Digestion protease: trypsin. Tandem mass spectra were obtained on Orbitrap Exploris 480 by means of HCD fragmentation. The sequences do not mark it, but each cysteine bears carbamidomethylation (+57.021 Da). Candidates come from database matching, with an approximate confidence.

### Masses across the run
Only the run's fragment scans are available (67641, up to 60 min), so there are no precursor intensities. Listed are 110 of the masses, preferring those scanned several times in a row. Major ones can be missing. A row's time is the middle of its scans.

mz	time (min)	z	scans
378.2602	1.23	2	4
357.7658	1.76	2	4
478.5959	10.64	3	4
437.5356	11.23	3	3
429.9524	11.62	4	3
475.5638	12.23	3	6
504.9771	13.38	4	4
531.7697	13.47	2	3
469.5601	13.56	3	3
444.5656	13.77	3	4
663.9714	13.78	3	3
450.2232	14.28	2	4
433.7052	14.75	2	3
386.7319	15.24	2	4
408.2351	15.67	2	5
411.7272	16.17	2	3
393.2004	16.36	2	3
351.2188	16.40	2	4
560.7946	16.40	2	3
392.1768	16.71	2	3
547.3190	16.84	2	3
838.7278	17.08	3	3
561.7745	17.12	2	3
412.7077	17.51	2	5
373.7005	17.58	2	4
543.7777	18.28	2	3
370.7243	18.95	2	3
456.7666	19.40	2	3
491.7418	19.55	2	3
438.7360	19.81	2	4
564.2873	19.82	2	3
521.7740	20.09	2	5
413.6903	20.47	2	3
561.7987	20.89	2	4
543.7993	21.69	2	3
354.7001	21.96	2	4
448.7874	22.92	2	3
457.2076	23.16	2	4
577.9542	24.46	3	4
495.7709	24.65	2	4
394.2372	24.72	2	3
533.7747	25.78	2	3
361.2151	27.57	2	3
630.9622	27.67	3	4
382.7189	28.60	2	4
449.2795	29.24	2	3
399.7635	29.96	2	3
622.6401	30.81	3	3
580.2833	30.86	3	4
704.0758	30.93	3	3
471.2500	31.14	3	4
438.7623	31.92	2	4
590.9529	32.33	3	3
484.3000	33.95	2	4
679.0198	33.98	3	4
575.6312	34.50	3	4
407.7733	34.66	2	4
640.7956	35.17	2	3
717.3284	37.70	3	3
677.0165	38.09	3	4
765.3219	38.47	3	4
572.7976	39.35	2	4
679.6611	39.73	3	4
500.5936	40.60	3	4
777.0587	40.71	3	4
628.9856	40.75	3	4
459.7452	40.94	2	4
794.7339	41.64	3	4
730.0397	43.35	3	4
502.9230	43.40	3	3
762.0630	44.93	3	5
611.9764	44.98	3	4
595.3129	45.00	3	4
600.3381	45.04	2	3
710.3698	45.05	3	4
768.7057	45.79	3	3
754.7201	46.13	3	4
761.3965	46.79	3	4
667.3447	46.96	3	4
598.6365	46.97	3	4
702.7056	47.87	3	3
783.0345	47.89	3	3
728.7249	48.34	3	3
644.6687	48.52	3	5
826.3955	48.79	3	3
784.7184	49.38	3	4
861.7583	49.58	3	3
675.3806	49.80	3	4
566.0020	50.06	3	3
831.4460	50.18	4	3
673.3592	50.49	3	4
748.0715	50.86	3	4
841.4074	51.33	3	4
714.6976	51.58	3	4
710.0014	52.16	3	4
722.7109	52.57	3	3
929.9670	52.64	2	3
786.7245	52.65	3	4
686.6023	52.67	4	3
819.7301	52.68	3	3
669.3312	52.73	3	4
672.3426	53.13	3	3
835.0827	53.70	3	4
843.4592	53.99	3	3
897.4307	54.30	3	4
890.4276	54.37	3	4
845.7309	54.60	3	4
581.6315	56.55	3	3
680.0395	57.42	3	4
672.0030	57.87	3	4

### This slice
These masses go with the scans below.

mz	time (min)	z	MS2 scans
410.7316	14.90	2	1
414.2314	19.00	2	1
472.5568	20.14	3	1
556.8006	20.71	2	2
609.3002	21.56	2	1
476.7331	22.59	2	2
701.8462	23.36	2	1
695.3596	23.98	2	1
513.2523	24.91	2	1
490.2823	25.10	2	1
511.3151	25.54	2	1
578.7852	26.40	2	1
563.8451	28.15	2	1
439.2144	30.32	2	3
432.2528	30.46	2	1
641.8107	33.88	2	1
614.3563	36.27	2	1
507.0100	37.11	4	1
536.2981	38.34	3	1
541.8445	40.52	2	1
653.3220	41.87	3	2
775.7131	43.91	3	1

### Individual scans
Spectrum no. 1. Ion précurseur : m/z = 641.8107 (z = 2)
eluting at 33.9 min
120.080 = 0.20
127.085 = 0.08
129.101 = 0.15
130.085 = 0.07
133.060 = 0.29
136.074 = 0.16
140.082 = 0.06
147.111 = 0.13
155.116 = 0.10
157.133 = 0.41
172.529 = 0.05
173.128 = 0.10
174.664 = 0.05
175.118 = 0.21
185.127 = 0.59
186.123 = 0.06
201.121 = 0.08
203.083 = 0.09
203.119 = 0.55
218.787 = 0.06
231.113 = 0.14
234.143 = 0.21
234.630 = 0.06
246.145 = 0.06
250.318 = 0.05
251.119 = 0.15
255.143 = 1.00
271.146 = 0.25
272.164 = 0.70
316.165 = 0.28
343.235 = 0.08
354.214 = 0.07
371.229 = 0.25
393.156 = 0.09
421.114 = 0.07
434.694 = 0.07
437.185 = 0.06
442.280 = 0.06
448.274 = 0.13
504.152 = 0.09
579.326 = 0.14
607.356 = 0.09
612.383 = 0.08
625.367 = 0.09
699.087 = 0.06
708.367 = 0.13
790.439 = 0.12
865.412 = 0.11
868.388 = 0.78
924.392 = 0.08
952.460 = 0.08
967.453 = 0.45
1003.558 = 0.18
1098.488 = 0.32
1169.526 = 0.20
Assigned peaks: 147.111 [y1], 234.143 [y2], 448.274 [y4], 708.367 [y6], 868.388 [y7], 434.694 [y7^2], 967.453 [y8], 1098.488 [y9], 1169.526 [y10], 185.127 [b2], 316.165 [b3], 129.101 [y1-18], 130.085 [y1-17], 157.133 [a2]
Plausible peptides: {"LAMVCEMTISK": "99%"}

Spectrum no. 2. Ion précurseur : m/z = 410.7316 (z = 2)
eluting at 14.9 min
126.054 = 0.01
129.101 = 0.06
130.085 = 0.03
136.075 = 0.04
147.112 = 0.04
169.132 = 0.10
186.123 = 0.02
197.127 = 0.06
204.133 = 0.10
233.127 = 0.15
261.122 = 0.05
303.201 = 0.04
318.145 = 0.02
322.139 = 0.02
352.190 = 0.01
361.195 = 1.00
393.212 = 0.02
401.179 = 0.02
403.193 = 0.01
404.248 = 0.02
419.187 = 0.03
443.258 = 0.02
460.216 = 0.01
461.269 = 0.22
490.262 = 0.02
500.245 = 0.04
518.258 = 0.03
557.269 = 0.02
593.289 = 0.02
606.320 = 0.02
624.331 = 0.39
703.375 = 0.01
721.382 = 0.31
Assigned peaks: 147.112 [y1], 204.133 [y2], 303.201 [y3], 404.248 [y4], 461.269 [y5], 624.331 [y6], 721.382 [y7], 361.195 [y7^2], 197.127 [b2], 518.258 [b5], 129.101 [y1-18], 130.085 [y1-17], 186.123 [y2-18], 443.258 [y5-18], 606.320 [y6-18], 703.375 [y7-18], 352.190 [y7-18^2], 500.245 [b5-18], 169.132 [a2], 490.262 [a5], 233.127 [internal PY-28], 261.122 [internal PY], 318.145 [internal PYG], 322.139 [internal YGT], 419.187 [internal PYGT], 136.075 [imm. Y]
Plausible peptides: {"VPYGTVGK": "99%"}

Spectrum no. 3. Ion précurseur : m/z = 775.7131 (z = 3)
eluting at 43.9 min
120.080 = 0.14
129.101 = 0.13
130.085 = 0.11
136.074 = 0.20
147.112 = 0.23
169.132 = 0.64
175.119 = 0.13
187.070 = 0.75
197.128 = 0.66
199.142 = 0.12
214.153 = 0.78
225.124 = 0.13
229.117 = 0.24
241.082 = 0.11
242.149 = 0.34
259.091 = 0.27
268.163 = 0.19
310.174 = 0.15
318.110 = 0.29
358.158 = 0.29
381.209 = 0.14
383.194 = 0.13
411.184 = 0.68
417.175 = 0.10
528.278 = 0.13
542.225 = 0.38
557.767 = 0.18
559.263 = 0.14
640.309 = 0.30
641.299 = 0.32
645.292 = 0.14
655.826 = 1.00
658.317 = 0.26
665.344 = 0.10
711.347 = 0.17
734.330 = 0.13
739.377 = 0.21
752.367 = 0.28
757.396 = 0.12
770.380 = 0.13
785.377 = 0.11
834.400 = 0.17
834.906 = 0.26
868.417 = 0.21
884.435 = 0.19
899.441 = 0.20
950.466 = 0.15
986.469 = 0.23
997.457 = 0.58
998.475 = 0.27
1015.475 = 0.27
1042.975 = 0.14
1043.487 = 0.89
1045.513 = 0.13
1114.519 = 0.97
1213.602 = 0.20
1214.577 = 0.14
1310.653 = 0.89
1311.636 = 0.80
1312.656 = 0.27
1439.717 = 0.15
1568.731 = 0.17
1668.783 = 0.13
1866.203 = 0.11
Assigned peaks: 147.112 [y1], 310.174 [y2], 381.209 [y3], 528.278 [y4], 665.344 [y5], 752.367 [y6], 899.441 [y7], 986.469 [y8], 1043.487 [y9], 1114.519 [y10], 557.767 [y10^2], 1213.602 [y11], 1310.653 [y12], 655.826 [y12^2], 1439.717 [y13], 1568.731 [y14], 834.400 [y15^2], 242.149 [b2], 559.263 [b5], 658.317 [b6], 757.396 [b7], 1015.475 [b9], 129.101 [y1-18], 130.085 [y1-17], 711.347 [y13-18^2], 225.124 [b2-17], 411.184 [b4-17], 542.225 [b5-17], 640.309 [b6-18], 641.299 [b6-17], 739.377 [b7-18], 868.417 [b8-18], 997.457 [b9-18], 214.153 [a2], 169.132 [internal PV-28], 187.070 [internal GE], 197.128 [internal PV], 199.142 [internal VV], 229.117 [internal VE], 241.082 [internal EE-18], 259.091 [internal EE], 268.163 [internal PVA], 318.110 [internal GEM], 358.158 [internal VEE], 417.175 [internal GEMV], 120.080 [imm. F], 136.074 [imm. Y], 834.906 [y15^2 M+1]
Plausible peptides: {"QLGEMVVEEPVAGSFSHFAYK": "99%"}

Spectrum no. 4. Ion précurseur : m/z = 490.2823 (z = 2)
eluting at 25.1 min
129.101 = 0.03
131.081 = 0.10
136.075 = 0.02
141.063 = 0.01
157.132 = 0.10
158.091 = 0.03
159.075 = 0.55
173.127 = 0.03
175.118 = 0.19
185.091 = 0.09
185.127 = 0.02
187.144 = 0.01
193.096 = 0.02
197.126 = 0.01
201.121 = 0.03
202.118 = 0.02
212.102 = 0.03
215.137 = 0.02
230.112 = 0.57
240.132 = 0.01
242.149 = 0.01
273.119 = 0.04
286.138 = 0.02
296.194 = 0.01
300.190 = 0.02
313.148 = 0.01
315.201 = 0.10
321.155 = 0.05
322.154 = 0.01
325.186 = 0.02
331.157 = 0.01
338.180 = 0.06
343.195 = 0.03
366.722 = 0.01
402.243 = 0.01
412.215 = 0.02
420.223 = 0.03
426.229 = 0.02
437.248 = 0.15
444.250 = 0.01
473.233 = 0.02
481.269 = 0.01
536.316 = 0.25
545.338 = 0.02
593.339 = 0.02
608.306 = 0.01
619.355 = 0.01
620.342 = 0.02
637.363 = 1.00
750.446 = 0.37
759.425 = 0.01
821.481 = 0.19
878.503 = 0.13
Assigned peaks: 175.118 [y1], 338.180 [y2], 437.248 [y3], 536.316 [y4], 637.363 [y5], 750.446 [y6], 821.481 [y7], 878.503 [y8], 159.075 [b2], 230.112 [b3], 343.195 [b4], 158.091 [y1-17], 321.155 [y2-17], 420.223 [y3-17], 619.355 [y5-18], 620.342 [y5-17], 366.722 [y6-18^2], 402.243 [y7-18^2], 141.063 [b2-18], 212.102 [b3-18], 325.186 [b4-18], 426.229 [b5-18], 131.081 [a2], 202.118 [a3], 315.201 [a4], 481.269 [p-18^2], 157.132 [internal AI-28], 173.127 [internal TV-28], 185.127 [internal AI], 187.144 [internal IT-28], 197.126 [internal IT-18], 201.121 [internal TV], 215.137 [internal IT], 242.149 [internal GAI], 300.190 [internal TVV], 136.075 [imm. Y]
Plausible peptides: {"TGAITVVYR": "99%"}

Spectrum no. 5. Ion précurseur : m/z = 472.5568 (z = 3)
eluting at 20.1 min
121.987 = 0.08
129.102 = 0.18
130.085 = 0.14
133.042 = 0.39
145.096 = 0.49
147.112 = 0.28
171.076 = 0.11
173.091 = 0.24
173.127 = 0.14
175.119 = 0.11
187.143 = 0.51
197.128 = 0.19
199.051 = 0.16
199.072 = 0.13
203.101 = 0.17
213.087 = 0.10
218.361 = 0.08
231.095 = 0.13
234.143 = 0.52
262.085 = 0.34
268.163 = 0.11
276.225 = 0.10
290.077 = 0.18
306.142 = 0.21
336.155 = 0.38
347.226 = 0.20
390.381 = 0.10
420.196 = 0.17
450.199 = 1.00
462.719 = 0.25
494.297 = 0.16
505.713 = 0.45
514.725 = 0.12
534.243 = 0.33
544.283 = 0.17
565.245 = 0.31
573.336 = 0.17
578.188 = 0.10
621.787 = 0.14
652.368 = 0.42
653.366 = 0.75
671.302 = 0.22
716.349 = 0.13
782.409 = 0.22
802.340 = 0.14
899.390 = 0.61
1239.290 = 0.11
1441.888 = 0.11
Assigned peaks: 175.119 [y1], 420.196 [y4], 534.243 [y5], 671.302 [y6], 336.155 [y6^2], 802.340 [y7], 899.390 [y8], 450.199 [y8^2], 514.725 [y9^2], 565.245 [y10^2], 621.787 [y11^2], 173.091 [b2], 505.713 [y9-18^2], 268.163 [b3-18], 145.096 [a2], 203.101 [internal TE-28], 213.087 [internal TE-18], 231.095 [internal TE]
Plausible peptides: {"ATLTEPMHNGMGR via the M+1 peak": "99%"}

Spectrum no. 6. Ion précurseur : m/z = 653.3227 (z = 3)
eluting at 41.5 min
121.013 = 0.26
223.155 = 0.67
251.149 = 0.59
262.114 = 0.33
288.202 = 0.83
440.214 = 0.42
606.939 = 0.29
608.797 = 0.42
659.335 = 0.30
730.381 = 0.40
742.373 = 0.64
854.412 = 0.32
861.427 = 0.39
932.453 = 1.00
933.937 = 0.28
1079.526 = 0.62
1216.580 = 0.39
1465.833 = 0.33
Assigned peaks: 288.202 [y2], 659.335 [y5], 730.381 [y6], 861.427 [y7], 932.453 [y8], 1079.526 [y9], 1216.580 [y10], 608.797 [y10^2], 854.412 [y14^2], 251.149 [b2], 742.373 [b6], 440.214 [b7^2], 223.155 [a2]
Plausible peptides: {"HLFNMVHFAMAQQDIR": "99%"}

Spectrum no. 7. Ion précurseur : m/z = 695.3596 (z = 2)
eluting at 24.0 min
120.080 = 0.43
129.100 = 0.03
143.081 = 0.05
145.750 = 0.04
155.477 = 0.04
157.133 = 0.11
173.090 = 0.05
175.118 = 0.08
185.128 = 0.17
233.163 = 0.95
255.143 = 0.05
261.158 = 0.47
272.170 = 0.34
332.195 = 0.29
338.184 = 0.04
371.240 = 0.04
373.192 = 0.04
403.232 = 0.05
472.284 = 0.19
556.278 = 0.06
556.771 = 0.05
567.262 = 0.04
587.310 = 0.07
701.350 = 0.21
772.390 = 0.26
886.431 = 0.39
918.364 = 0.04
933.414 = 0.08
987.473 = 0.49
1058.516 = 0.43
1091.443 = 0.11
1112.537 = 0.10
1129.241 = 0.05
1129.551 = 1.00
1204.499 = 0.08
Assigned peaks: 175.118 [y1], 272.170 [y2], 371.240 [y3], 472.284 [y4], 587.310 [y5], 701.350 [y6], 772.390 [y7], 886.431 [y8], 987.473 [y9], 1058.516 [y10], 1129.551 [y11], 261.158 [b2], 332.195 [b3], 403.232 [b4], 255.143 [y2-17], 556.278 [y11-18^2], 556.771 [y11-17^2], 233.163 [a2], 143.081 [internal AA], 157.133 [internal IA-28], 173.090 [internal AT], 185.128 [internal IA], 120.080 [imm. F]
Plausible peptides: {"FIAATNANDTVPR": "99%"}

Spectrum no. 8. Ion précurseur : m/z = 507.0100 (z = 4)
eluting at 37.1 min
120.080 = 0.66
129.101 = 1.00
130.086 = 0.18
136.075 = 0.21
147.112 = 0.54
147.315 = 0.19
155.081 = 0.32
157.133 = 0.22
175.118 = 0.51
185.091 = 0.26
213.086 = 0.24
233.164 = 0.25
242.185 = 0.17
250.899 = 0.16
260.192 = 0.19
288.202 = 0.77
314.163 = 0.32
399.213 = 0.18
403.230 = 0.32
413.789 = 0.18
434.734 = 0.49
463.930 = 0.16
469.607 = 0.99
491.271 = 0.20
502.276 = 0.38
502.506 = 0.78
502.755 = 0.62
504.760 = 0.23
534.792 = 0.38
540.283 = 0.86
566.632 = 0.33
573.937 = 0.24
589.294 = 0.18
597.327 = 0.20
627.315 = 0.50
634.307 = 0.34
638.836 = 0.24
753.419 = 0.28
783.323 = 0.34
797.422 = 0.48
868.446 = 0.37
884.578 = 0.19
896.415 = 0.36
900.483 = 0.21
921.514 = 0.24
Assigned peaks: 175.118 [y1], 288.202 [y2], 403.230 [y3], 540.283 [y4], 627.315 [y5], 314.163 [y5^2], 797.422 [y7], 399.213 [y7^2], 868.446 [y8], 434.734 [y8^2], 491.271 [y9^2], 783.323 [b7-17], 896.415 [b8-17], 634.307 [b12-18^2], 502.506 [p-18^4], 502.755 [p-17^4]
Plausible peptides: {"QAEADRELMLAGISHDLR": "90%"}

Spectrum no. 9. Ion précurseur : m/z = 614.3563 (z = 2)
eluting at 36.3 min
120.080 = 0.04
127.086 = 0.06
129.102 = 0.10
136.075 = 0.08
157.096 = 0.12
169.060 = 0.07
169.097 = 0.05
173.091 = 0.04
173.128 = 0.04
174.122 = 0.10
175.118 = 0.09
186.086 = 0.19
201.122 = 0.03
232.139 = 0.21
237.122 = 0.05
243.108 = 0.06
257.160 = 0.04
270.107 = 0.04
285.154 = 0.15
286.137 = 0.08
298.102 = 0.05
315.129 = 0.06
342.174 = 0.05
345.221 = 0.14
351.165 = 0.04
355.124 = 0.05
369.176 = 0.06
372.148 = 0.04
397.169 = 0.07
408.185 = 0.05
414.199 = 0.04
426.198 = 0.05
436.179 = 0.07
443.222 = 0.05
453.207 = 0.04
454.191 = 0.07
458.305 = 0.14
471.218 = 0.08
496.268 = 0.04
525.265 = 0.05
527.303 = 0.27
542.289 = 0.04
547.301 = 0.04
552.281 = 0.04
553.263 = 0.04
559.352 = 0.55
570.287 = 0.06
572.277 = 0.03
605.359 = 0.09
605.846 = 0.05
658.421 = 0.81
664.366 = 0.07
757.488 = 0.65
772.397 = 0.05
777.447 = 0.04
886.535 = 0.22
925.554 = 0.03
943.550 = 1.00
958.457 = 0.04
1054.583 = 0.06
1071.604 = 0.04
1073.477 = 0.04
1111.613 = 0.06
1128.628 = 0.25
Assigned peaks: 175.118 [y1], 232.139 [y2], 345.221 [y3], 458.305 [y4], 559.352 [y5], 658.421 [y6], 757.488 [y7], 886.535 [y8], 943.550 [y9], 1071.604 [y10], 1128.628 [y11], 157.096 [b2], 285.154 [b3], 342.174 [b4], 471.218 [b5], 570.287 [b6], 1054.583 [y10-17], 527.303 [y10-18^2], 453.207 [b5-18], 454.191 [b5-17], 553.263 [b6-17], 129.102 [a2], 257.160 [a3], 443.222 [a5], 542.289 [a6], 173.128 [internal VT-28], 186.086 [internal GQ], 201.122 [internal VT], 243.108 [internal GQG], 286.137 [internal GEV], 315.129 [internal QGE], 372.148 [internal GQGE]
Plausible peptides: {"VGQGEVVTLLGR": "99%"}

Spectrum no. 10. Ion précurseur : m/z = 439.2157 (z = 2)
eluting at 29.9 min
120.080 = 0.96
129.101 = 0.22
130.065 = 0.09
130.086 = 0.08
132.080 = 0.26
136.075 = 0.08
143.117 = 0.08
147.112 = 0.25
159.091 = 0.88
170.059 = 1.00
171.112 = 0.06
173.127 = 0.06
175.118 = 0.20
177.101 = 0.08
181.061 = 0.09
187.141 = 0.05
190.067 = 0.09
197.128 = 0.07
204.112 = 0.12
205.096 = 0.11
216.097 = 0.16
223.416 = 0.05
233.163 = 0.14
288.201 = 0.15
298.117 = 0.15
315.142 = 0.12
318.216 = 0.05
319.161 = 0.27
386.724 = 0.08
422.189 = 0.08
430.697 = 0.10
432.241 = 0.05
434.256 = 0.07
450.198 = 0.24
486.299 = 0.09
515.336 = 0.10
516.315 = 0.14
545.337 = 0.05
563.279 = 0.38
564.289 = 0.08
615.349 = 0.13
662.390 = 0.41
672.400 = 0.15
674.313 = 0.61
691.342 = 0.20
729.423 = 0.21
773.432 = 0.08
Assigned peaks: 147.112 [y1], 319.161 [y3], 450.198 [y4], 563.279 [y5], 691.342 [y6], 315.142 [b2], 129.101 [y1-18], 130.086 [y1-17], 674.313 [y6-17], 298.117 [b2-17], 430.697 [p-17^2], 159.091 [imm. W]
Plausible peptides: {"WQLMGDK": "90%"}

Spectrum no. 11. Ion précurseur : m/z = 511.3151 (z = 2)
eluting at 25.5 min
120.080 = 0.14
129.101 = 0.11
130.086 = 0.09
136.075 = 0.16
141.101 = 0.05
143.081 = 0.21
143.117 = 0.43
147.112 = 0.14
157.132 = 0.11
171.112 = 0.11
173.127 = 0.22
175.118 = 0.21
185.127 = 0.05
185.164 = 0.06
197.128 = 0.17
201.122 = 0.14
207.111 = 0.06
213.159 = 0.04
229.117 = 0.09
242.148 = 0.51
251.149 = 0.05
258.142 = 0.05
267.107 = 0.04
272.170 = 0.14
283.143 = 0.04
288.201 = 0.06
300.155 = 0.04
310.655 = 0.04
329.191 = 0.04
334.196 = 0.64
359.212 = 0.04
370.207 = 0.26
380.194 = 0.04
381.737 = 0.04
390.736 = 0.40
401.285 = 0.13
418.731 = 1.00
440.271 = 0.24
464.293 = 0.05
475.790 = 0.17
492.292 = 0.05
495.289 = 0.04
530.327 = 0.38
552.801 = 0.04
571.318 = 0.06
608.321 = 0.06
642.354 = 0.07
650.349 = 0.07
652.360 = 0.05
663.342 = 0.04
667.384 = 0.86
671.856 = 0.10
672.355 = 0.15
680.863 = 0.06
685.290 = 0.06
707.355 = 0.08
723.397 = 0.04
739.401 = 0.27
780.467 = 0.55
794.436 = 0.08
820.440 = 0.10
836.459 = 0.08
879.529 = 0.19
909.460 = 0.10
Assigned peaks: 175.118 [y1], 288.201 [y2], 401.285 [y3], 530.327 [y4], 667.384 [y5], 334.196 [y5^2], 780.467 [y6], 390.736 [y6^2], 879.529 [y7], 440.271 [y7^2], 475.790 [y8^2], 143.081 [b2], 242.148 [b3], 492.292 [b5], 464.293 [a5], 143.117 [internal AV-28], 171.112 [internal AV], 185.164 [internal VL-28], 213.159 [internal VL], 251.149 [internal LH], 267.107 [internal HE]
Plausible peptides: {"AAVLHEIIR": "90%"}

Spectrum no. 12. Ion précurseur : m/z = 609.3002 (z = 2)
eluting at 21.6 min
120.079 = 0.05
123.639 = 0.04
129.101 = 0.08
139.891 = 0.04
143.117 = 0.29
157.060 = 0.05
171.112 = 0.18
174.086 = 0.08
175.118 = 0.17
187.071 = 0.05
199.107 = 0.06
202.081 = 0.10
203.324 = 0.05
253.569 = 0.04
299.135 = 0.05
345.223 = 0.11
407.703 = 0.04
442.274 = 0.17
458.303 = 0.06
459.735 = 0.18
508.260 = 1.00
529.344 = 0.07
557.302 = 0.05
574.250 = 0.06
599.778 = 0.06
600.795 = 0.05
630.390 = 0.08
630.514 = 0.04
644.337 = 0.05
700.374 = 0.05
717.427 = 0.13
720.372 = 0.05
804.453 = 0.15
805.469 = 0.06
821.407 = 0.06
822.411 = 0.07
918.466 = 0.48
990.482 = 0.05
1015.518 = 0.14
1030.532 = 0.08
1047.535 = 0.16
Assigned peaks: 175.118 [y1], 442.274 [y4], 557.302 [y5], 720.372 [y6], 821.407 [y7], 918.466 [y8], 459.735 [y8^2], 1015.518 [y9], 508.260 [y9^2], 202.081 [b2], 299.135 [b3], 174.086 [a2], 171.112 [internal PT-28], 199.107 [internal PT], 574.250 [internal PPTYD], 822.411 [y7 M+1]
Plausible peptides: {"NSPPTYDGPIR via the M+1 peak": "99%"}

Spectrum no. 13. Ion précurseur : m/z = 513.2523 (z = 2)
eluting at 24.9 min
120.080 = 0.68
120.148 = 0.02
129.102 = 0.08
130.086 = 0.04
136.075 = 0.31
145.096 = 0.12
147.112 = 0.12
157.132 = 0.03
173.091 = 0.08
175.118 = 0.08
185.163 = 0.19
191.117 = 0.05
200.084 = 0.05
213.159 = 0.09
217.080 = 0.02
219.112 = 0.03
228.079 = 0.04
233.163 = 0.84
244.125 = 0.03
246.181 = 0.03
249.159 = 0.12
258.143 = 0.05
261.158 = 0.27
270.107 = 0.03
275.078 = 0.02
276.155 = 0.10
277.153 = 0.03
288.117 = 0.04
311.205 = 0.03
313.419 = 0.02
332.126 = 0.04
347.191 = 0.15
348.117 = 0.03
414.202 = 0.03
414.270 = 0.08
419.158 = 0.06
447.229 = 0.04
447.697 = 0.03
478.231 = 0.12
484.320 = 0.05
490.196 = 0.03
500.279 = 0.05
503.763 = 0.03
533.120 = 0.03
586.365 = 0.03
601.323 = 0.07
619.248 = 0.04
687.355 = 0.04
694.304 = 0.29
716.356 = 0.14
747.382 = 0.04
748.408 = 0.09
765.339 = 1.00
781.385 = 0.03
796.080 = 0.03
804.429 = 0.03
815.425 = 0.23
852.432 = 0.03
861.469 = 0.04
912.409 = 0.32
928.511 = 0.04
Assigned peaks: 147.112 [y1], 276.155 [y2], 347.191 [y3], 478.231 [y4], 694.304 [y6], 765.339 [y7], 912.409 [y8], 261.158 [b2], 129.102 [y1-18], 130.086 [y1-17], 258.143 [y2-18], 233.163 [a2], 191.117 [internal FA-28], 217.080 [internal SE], 219.112 [internal FA], 270.107 [internal ASE-18], 288.117 [internal ASE], 332.126 [internal EMA], 419.158 [internal ASEM], 120.080 [imm. F]
Plausible peptides: {"LFASEMAEK": "99%"}

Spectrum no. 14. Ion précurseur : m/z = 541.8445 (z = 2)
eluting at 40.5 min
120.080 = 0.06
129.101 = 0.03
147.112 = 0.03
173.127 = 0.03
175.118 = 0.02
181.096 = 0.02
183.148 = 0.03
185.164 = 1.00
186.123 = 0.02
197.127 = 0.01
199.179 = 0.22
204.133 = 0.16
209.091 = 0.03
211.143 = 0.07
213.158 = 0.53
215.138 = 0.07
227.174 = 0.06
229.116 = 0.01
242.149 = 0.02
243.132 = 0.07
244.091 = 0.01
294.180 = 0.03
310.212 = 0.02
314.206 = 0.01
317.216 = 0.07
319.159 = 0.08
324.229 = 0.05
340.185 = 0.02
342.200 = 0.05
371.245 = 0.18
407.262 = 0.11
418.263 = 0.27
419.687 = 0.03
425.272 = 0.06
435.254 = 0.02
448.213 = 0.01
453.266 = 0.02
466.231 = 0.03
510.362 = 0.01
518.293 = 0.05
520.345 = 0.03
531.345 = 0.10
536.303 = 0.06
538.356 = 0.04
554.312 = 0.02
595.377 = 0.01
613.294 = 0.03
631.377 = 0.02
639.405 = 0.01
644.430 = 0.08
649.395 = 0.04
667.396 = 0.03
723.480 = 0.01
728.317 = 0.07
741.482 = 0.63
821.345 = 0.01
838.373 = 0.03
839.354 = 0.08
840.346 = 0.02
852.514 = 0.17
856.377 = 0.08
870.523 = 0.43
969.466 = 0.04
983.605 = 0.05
Assigned peaks: 147.112 [y1], 204.133 [y2], 317.216 [y3], 418.263 [y4], 531.345 [y5], 644.430 [y6], 741.482 [y7], 371.245 [y7^2], 870.523 [y8], 983.605 [y9], 213.158 [b2], 342.200 [b3], 129.101 [y1-18], 186.123 [y2-18], 852.514 [y8-18], 185.164 [a2], 314.206 [a3], 183.148 [internal PL-28], 197.127 [internal IT-18], 199.179 [internal LI-28], 211.143 [internal PL], 215.138 [internal IT], 227.174 [internal LI], 243.132 [internal IE], 324.229 [internal PLI], 340.185 [internal IEP], 425.272 [internal PLIT], 453.266 [internal IEPL], 538.356 [internal PLITL], 595.377 [internal PLITLG]
Plausible peptides: {"VIEPLITLGK": "99%"}

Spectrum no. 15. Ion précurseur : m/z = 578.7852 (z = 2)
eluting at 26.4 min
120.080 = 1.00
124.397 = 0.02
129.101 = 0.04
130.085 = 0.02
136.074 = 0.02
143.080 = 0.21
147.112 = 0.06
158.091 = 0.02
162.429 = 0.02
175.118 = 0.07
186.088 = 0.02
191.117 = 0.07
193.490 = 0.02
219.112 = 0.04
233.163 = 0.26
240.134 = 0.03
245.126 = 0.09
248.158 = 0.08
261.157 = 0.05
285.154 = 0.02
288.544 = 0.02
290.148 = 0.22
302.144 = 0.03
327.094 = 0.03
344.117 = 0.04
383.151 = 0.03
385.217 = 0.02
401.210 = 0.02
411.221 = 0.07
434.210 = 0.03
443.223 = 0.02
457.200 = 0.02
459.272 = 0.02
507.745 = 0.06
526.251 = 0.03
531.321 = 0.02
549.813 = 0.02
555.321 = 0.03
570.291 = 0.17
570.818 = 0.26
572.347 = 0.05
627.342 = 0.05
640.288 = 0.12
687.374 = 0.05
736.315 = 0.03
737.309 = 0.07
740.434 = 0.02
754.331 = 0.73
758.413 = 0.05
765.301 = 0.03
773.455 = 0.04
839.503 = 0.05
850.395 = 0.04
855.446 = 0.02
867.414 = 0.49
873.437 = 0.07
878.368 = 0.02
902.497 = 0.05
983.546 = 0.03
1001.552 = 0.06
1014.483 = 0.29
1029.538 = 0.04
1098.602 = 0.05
Assigned peaks: 147.112 [y1], 248.158 [y2], 411.221 [y3], 526.251 [y4], 640.288 [y5], 754.331 [y6], 867.414 [y7], 434.210 [y7^2], 1014.483 [y8], 507.745 [y8^2], 143.080 [b2], 290.148 [b3], 129.101 [y1-18], 130.085 [y1-17], 736.315 [y6-18], 737.309 [y6-17], 850.395 [y7-17], 385.217 [b4-18], 191.117 [internal AF-28], 219.112 [internal AF], 233.163 [internal FL-28], 261.157 [internal FL], 344.117 [internal NND], 457.200 [internal LNND], 120.080 [imm. F], 136.074 [imm. Y]
Plausible peptides: {"AAFLNNDYTK": "99%"}
Apparently also in the isolation window: QGVDADINGLR (2+), giving 175.118 [y1], 186.088 [b2], 285.154 [b3], 572.347 [y5], 687.374 [y6], 758.413 [y7], 873.437 [y8]

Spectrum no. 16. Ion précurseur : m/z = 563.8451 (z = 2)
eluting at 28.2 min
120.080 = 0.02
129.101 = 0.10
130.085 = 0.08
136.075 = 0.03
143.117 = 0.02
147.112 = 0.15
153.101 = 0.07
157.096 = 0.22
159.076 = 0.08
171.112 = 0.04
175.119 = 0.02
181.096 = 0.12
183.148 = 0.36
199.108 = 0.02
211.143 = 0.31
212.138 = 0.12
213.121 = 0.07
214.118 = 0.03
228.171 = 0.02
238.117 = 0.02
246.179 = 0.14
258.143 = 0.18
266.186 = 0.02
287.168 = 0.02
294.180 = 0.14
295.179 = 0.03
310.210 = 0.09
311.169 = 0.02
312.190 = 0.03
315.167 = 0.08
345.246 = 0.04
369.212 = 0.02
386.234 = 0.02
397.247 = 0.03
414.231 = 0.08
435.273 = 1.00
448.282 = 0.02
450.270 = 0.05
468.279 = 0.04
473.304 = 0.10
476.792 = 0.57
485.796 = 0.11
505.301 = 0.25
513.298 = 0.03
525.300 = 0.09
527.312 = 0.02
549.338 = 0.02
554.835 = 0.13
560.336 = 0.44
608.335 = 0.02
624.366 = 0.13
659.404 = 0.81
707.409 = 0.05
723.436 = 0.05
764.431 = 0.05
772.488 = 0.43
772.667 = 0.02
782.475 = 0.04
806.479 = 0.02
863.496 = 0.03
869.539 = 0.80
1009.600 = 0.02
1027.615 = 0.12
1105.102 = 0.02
Assigned peaks: 147.112 [y1], 246.179 [y2], 345.246 [y3], 473.304 [y5], 560.336 [y6], 659.404 [y7], 772.488 [y8], 869.539 [y9], 435.273 [y9^2], 485.796 [y10^2], 1027.615 [y11], 157.096 [b2], 258.143 [b3], 468.279 [b5], 130.085 [y1-17], 228.171 [y2-18], 476.792 [y10-18^2], 1009.600 [y11-18], 505.301 [y11-18^2], 450.270 [b5-18], 549.338 [b6-18], 764.431 [b9-18], 863.496 [b10-18], 129.101 [a2], 554.835 [p-18^2], 143.117 [internal AV-28], 159.076 [internal GT], 171.112 [internal AV], 181.096 [internal TP-18], 183.148 [internal PL-28], 199.108 [internal TP], 211.143 [internal PL], 294.180 [internal TPL-18], 310.210 [internal PLV], 312.190 [internal TPL], 369.212 [internal GTPL], 525.300 [internal PLVSGA]
Plausible peptides: {"VGTPLVSGAVVK": "99%"}

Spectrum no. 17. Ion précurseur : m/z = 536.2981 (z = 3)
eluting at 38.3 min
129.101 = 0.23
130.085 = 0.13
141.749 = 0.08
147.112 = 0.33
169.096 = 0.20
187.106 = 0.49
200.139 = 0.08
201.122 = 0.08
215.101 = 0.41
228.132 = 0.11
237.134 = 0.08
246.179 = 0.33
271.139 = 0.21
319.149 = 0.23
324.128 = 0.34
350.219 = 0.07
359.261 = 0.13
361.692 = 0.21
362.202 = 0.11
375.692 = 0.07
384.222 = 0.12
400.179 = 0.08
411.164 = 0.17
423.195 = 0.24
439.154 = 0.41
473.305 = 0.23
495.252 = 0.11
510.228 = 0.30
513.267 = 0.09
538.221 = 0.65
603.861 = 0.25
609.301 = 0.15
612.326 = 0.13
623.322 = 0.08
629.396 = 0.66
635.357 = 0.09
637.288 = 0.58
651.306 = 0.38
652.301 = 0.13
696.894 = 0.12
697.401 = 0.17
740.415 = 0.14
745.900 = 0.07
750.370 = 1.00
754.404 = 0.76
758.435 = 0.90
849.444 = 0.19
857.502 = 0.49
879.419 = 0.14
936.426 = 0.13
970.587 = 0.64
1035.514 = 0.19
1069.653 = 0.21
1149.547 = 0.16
Assigned peaks: nothing assigned
Plausible peptides: not identified

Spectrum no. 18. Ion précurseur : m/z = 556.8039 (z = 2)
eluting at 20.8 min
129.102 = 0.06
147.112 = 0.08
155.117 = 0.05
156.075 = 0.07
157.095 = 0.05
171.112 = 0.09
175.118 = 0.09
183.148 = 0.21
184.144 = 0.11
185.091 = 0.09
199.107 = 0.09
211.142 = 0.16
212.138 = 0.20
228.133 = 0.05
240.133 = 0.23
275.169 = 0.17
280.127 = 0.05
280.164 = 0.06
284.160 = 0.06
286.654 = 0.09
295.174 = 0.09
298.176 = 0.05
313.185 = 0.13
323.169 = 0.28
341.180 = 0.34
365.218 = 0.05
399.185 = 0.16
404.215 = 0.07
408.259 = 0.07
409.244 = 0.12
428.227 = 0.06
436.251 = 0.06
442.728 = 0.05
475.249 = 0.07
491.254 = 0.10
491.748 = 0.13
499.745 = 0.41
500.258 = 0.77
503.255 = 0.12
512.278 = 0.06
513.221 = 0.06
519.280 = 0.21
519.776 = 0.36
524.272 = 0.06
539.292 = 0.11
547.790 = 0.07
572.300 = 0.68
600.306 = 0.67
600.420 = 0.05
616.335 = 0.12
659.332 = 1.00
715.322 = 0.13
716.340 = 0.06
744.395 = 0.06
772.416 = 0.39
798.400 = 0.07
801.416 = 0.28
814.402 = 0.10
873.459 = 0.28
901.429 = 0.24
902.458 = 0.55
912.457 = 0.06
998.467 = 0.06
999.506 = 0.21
Assigned peaks: 175.118 [y1], 503.255 [y4], 616.335 [y5], 744.395 [y6], 801.416 [y7], 902.458 [y8], 999.506 [y9], 500.258 [y9^2], 211.142 [b2], 442.728 [y8-18^2], 491.254 [y9-18^2], 491.748 [y9-17^2], 183.148 [a2], 547.790 [p-18^2]
Plausible peptides: {"LPTGQLEQAR": "99%"}

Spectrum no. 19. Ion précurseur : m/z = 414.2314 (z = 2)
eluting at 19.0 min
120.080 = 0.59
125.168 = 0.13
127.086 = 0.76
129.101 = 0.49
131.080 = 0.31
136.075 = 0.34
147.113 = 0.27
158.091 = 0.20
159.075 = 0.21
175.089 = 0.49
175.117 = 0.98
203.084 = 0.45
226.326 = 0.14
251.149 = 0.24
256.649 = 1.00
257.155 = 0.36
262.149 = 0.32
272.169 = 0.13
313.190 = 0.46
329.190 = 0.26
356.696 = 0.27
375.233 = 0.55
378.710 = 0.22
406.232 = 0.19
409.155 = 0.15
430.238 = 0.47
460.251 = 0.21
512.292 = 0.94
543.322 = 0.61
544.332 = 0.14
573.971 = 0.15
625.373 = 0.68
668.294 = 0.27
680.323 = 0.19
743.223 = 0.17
Assigned peaks: 175.117 [y1], 262.149 [y2], 375.233 [y3], 512.292 [y4], 256.649 [y4^2], 625.373 [y5], 313.190 [y5^2], 378.710 [y6^2], 203.084 [b2], 158.091 [y1-17], 175.089 [a2], 251.149 [internal IH]
Plausible peptides: {"AMIHLSR": "98%"}

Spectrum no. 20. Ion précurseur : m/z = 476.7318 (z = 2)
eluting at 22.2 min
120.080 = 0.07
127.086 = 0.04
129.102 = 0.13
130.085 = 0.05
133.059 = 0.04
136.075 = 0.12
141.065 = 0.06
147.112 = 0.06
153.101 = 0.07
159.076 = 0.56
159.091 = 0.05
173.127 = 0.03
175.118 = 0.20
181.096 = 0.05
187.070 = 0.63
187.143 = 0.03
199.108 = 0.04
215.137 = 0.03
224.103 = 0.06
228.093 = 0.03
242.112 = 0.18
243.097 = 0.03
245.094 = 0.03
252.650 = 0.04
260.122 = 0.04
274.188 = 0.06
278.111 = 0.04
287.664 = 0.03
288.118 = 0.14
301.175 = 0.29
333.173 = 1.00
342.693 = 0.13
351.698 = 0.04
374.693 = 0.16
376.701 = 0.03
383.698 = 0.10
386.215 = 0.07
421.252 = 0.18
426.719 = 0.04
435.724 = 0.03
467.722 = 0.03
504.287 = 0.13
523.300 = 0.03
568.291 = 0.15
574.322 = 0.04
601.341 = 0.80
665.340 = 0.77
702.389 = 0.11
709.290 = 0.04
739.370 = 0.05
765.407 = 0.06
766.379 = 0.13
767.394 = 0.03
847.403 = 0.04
Assigned peaks: nothing assigned
Plausible peptides: unknown

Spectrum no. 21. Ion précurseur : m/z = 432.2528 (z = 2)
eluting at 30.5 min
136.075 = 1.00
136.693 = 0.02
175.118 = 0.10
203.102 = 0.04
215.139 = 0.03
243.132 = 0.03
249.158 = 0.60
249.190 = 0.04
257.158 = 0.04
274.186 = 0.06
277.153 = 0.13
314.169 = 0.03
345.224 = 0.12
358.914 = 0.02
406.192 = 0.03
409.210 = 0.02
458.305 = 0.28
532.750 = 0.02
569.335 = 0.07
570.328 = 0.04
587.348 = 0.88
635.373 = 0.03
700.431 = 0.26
Assigned peaks: 175.118 [y1], 274.186 [y2], 345.224 [y3], 458.305 [y4], 587.348 [y5], 700.431 [y6], 277.153 [b2], 406.192 [b3], 257.158 [y2-17], 569.335 [y5-18], 249.158 [a2], 215.139 [internal LE-28], 243.132 [internal LE], 314.169 [internal ELA], 136.075 [imm. Y]
Plausible peptides: {"YLELAVR": "99%"}

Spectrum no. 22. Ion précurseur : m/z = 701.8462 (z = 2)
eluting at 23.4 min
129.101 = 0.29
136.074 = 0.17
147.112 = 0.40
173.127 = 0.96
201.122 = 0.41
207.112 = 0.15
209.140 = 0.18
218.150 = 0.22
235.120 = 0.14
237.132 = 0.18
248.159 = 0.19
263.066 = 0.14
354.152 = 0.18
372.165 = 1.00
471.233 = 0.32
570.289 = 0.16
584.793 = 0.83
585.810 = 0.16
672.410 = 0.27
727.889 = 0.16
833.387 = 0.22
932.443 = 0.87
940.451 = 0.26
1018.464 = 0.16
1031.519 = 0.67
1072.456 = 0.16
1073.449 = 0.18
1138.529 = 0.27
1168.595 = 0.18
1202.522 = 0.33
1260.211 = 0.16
Assigned peaks: 147.112 [y1], 218.150 [y2], 833.387 [y7], 932.443 [y8], 1031.519 [y9], 584.793 [y10^2], 372.165 [b3], 471.233 [b4], 1072.456 [b9], 129.101 [y1-18], 201.122 [y2-17], 354.152 [b3-18], 207.112 [a2], 209.140 [internal HV-28], 237.132 [internal HV], 136.074 [imm. Y]
Plausible peptides: {"AYHVVDEEELAK": "99%"}

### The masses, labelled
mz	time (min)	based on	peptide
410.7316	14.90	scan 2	VPYGTVGK
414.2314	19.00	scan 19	AMIHLSR
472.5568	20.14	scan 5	ATLTEPMHNGMGR via the M+1 peak
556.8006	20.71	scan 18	LPTGQLEQAR
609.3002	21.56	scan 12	NSPPTYDGPIR via the M+1 peak
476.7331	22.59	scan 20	unknown
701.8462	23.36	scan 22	AYHVVDEEELAK
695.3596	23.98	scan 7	FIAATNANDTVPR
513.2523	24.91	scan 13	LFASEMAEK
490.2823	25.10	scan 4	TGAITVVYR
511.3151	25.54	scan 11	AAVLHEIIR
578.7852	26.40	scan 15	AAFLNNDYTK
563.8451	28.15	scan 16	VGTPLVSGAVVK
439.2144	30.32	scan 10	WQLMGDK
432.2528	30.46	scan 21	YLELAVR
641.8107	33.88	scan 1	LAMVCEMTISK
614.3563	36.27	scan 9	VGQGEVVTLLGR
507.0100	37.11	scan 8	QAEADRELMLAGISHDLR
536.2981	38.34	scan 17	unknown
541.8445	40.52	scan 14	VIEPLITLGK
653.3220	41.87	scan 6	HLFNMVHFAMAQQDIR
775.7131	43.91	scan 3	QLGEMVVEEPVAGSFSHFAYK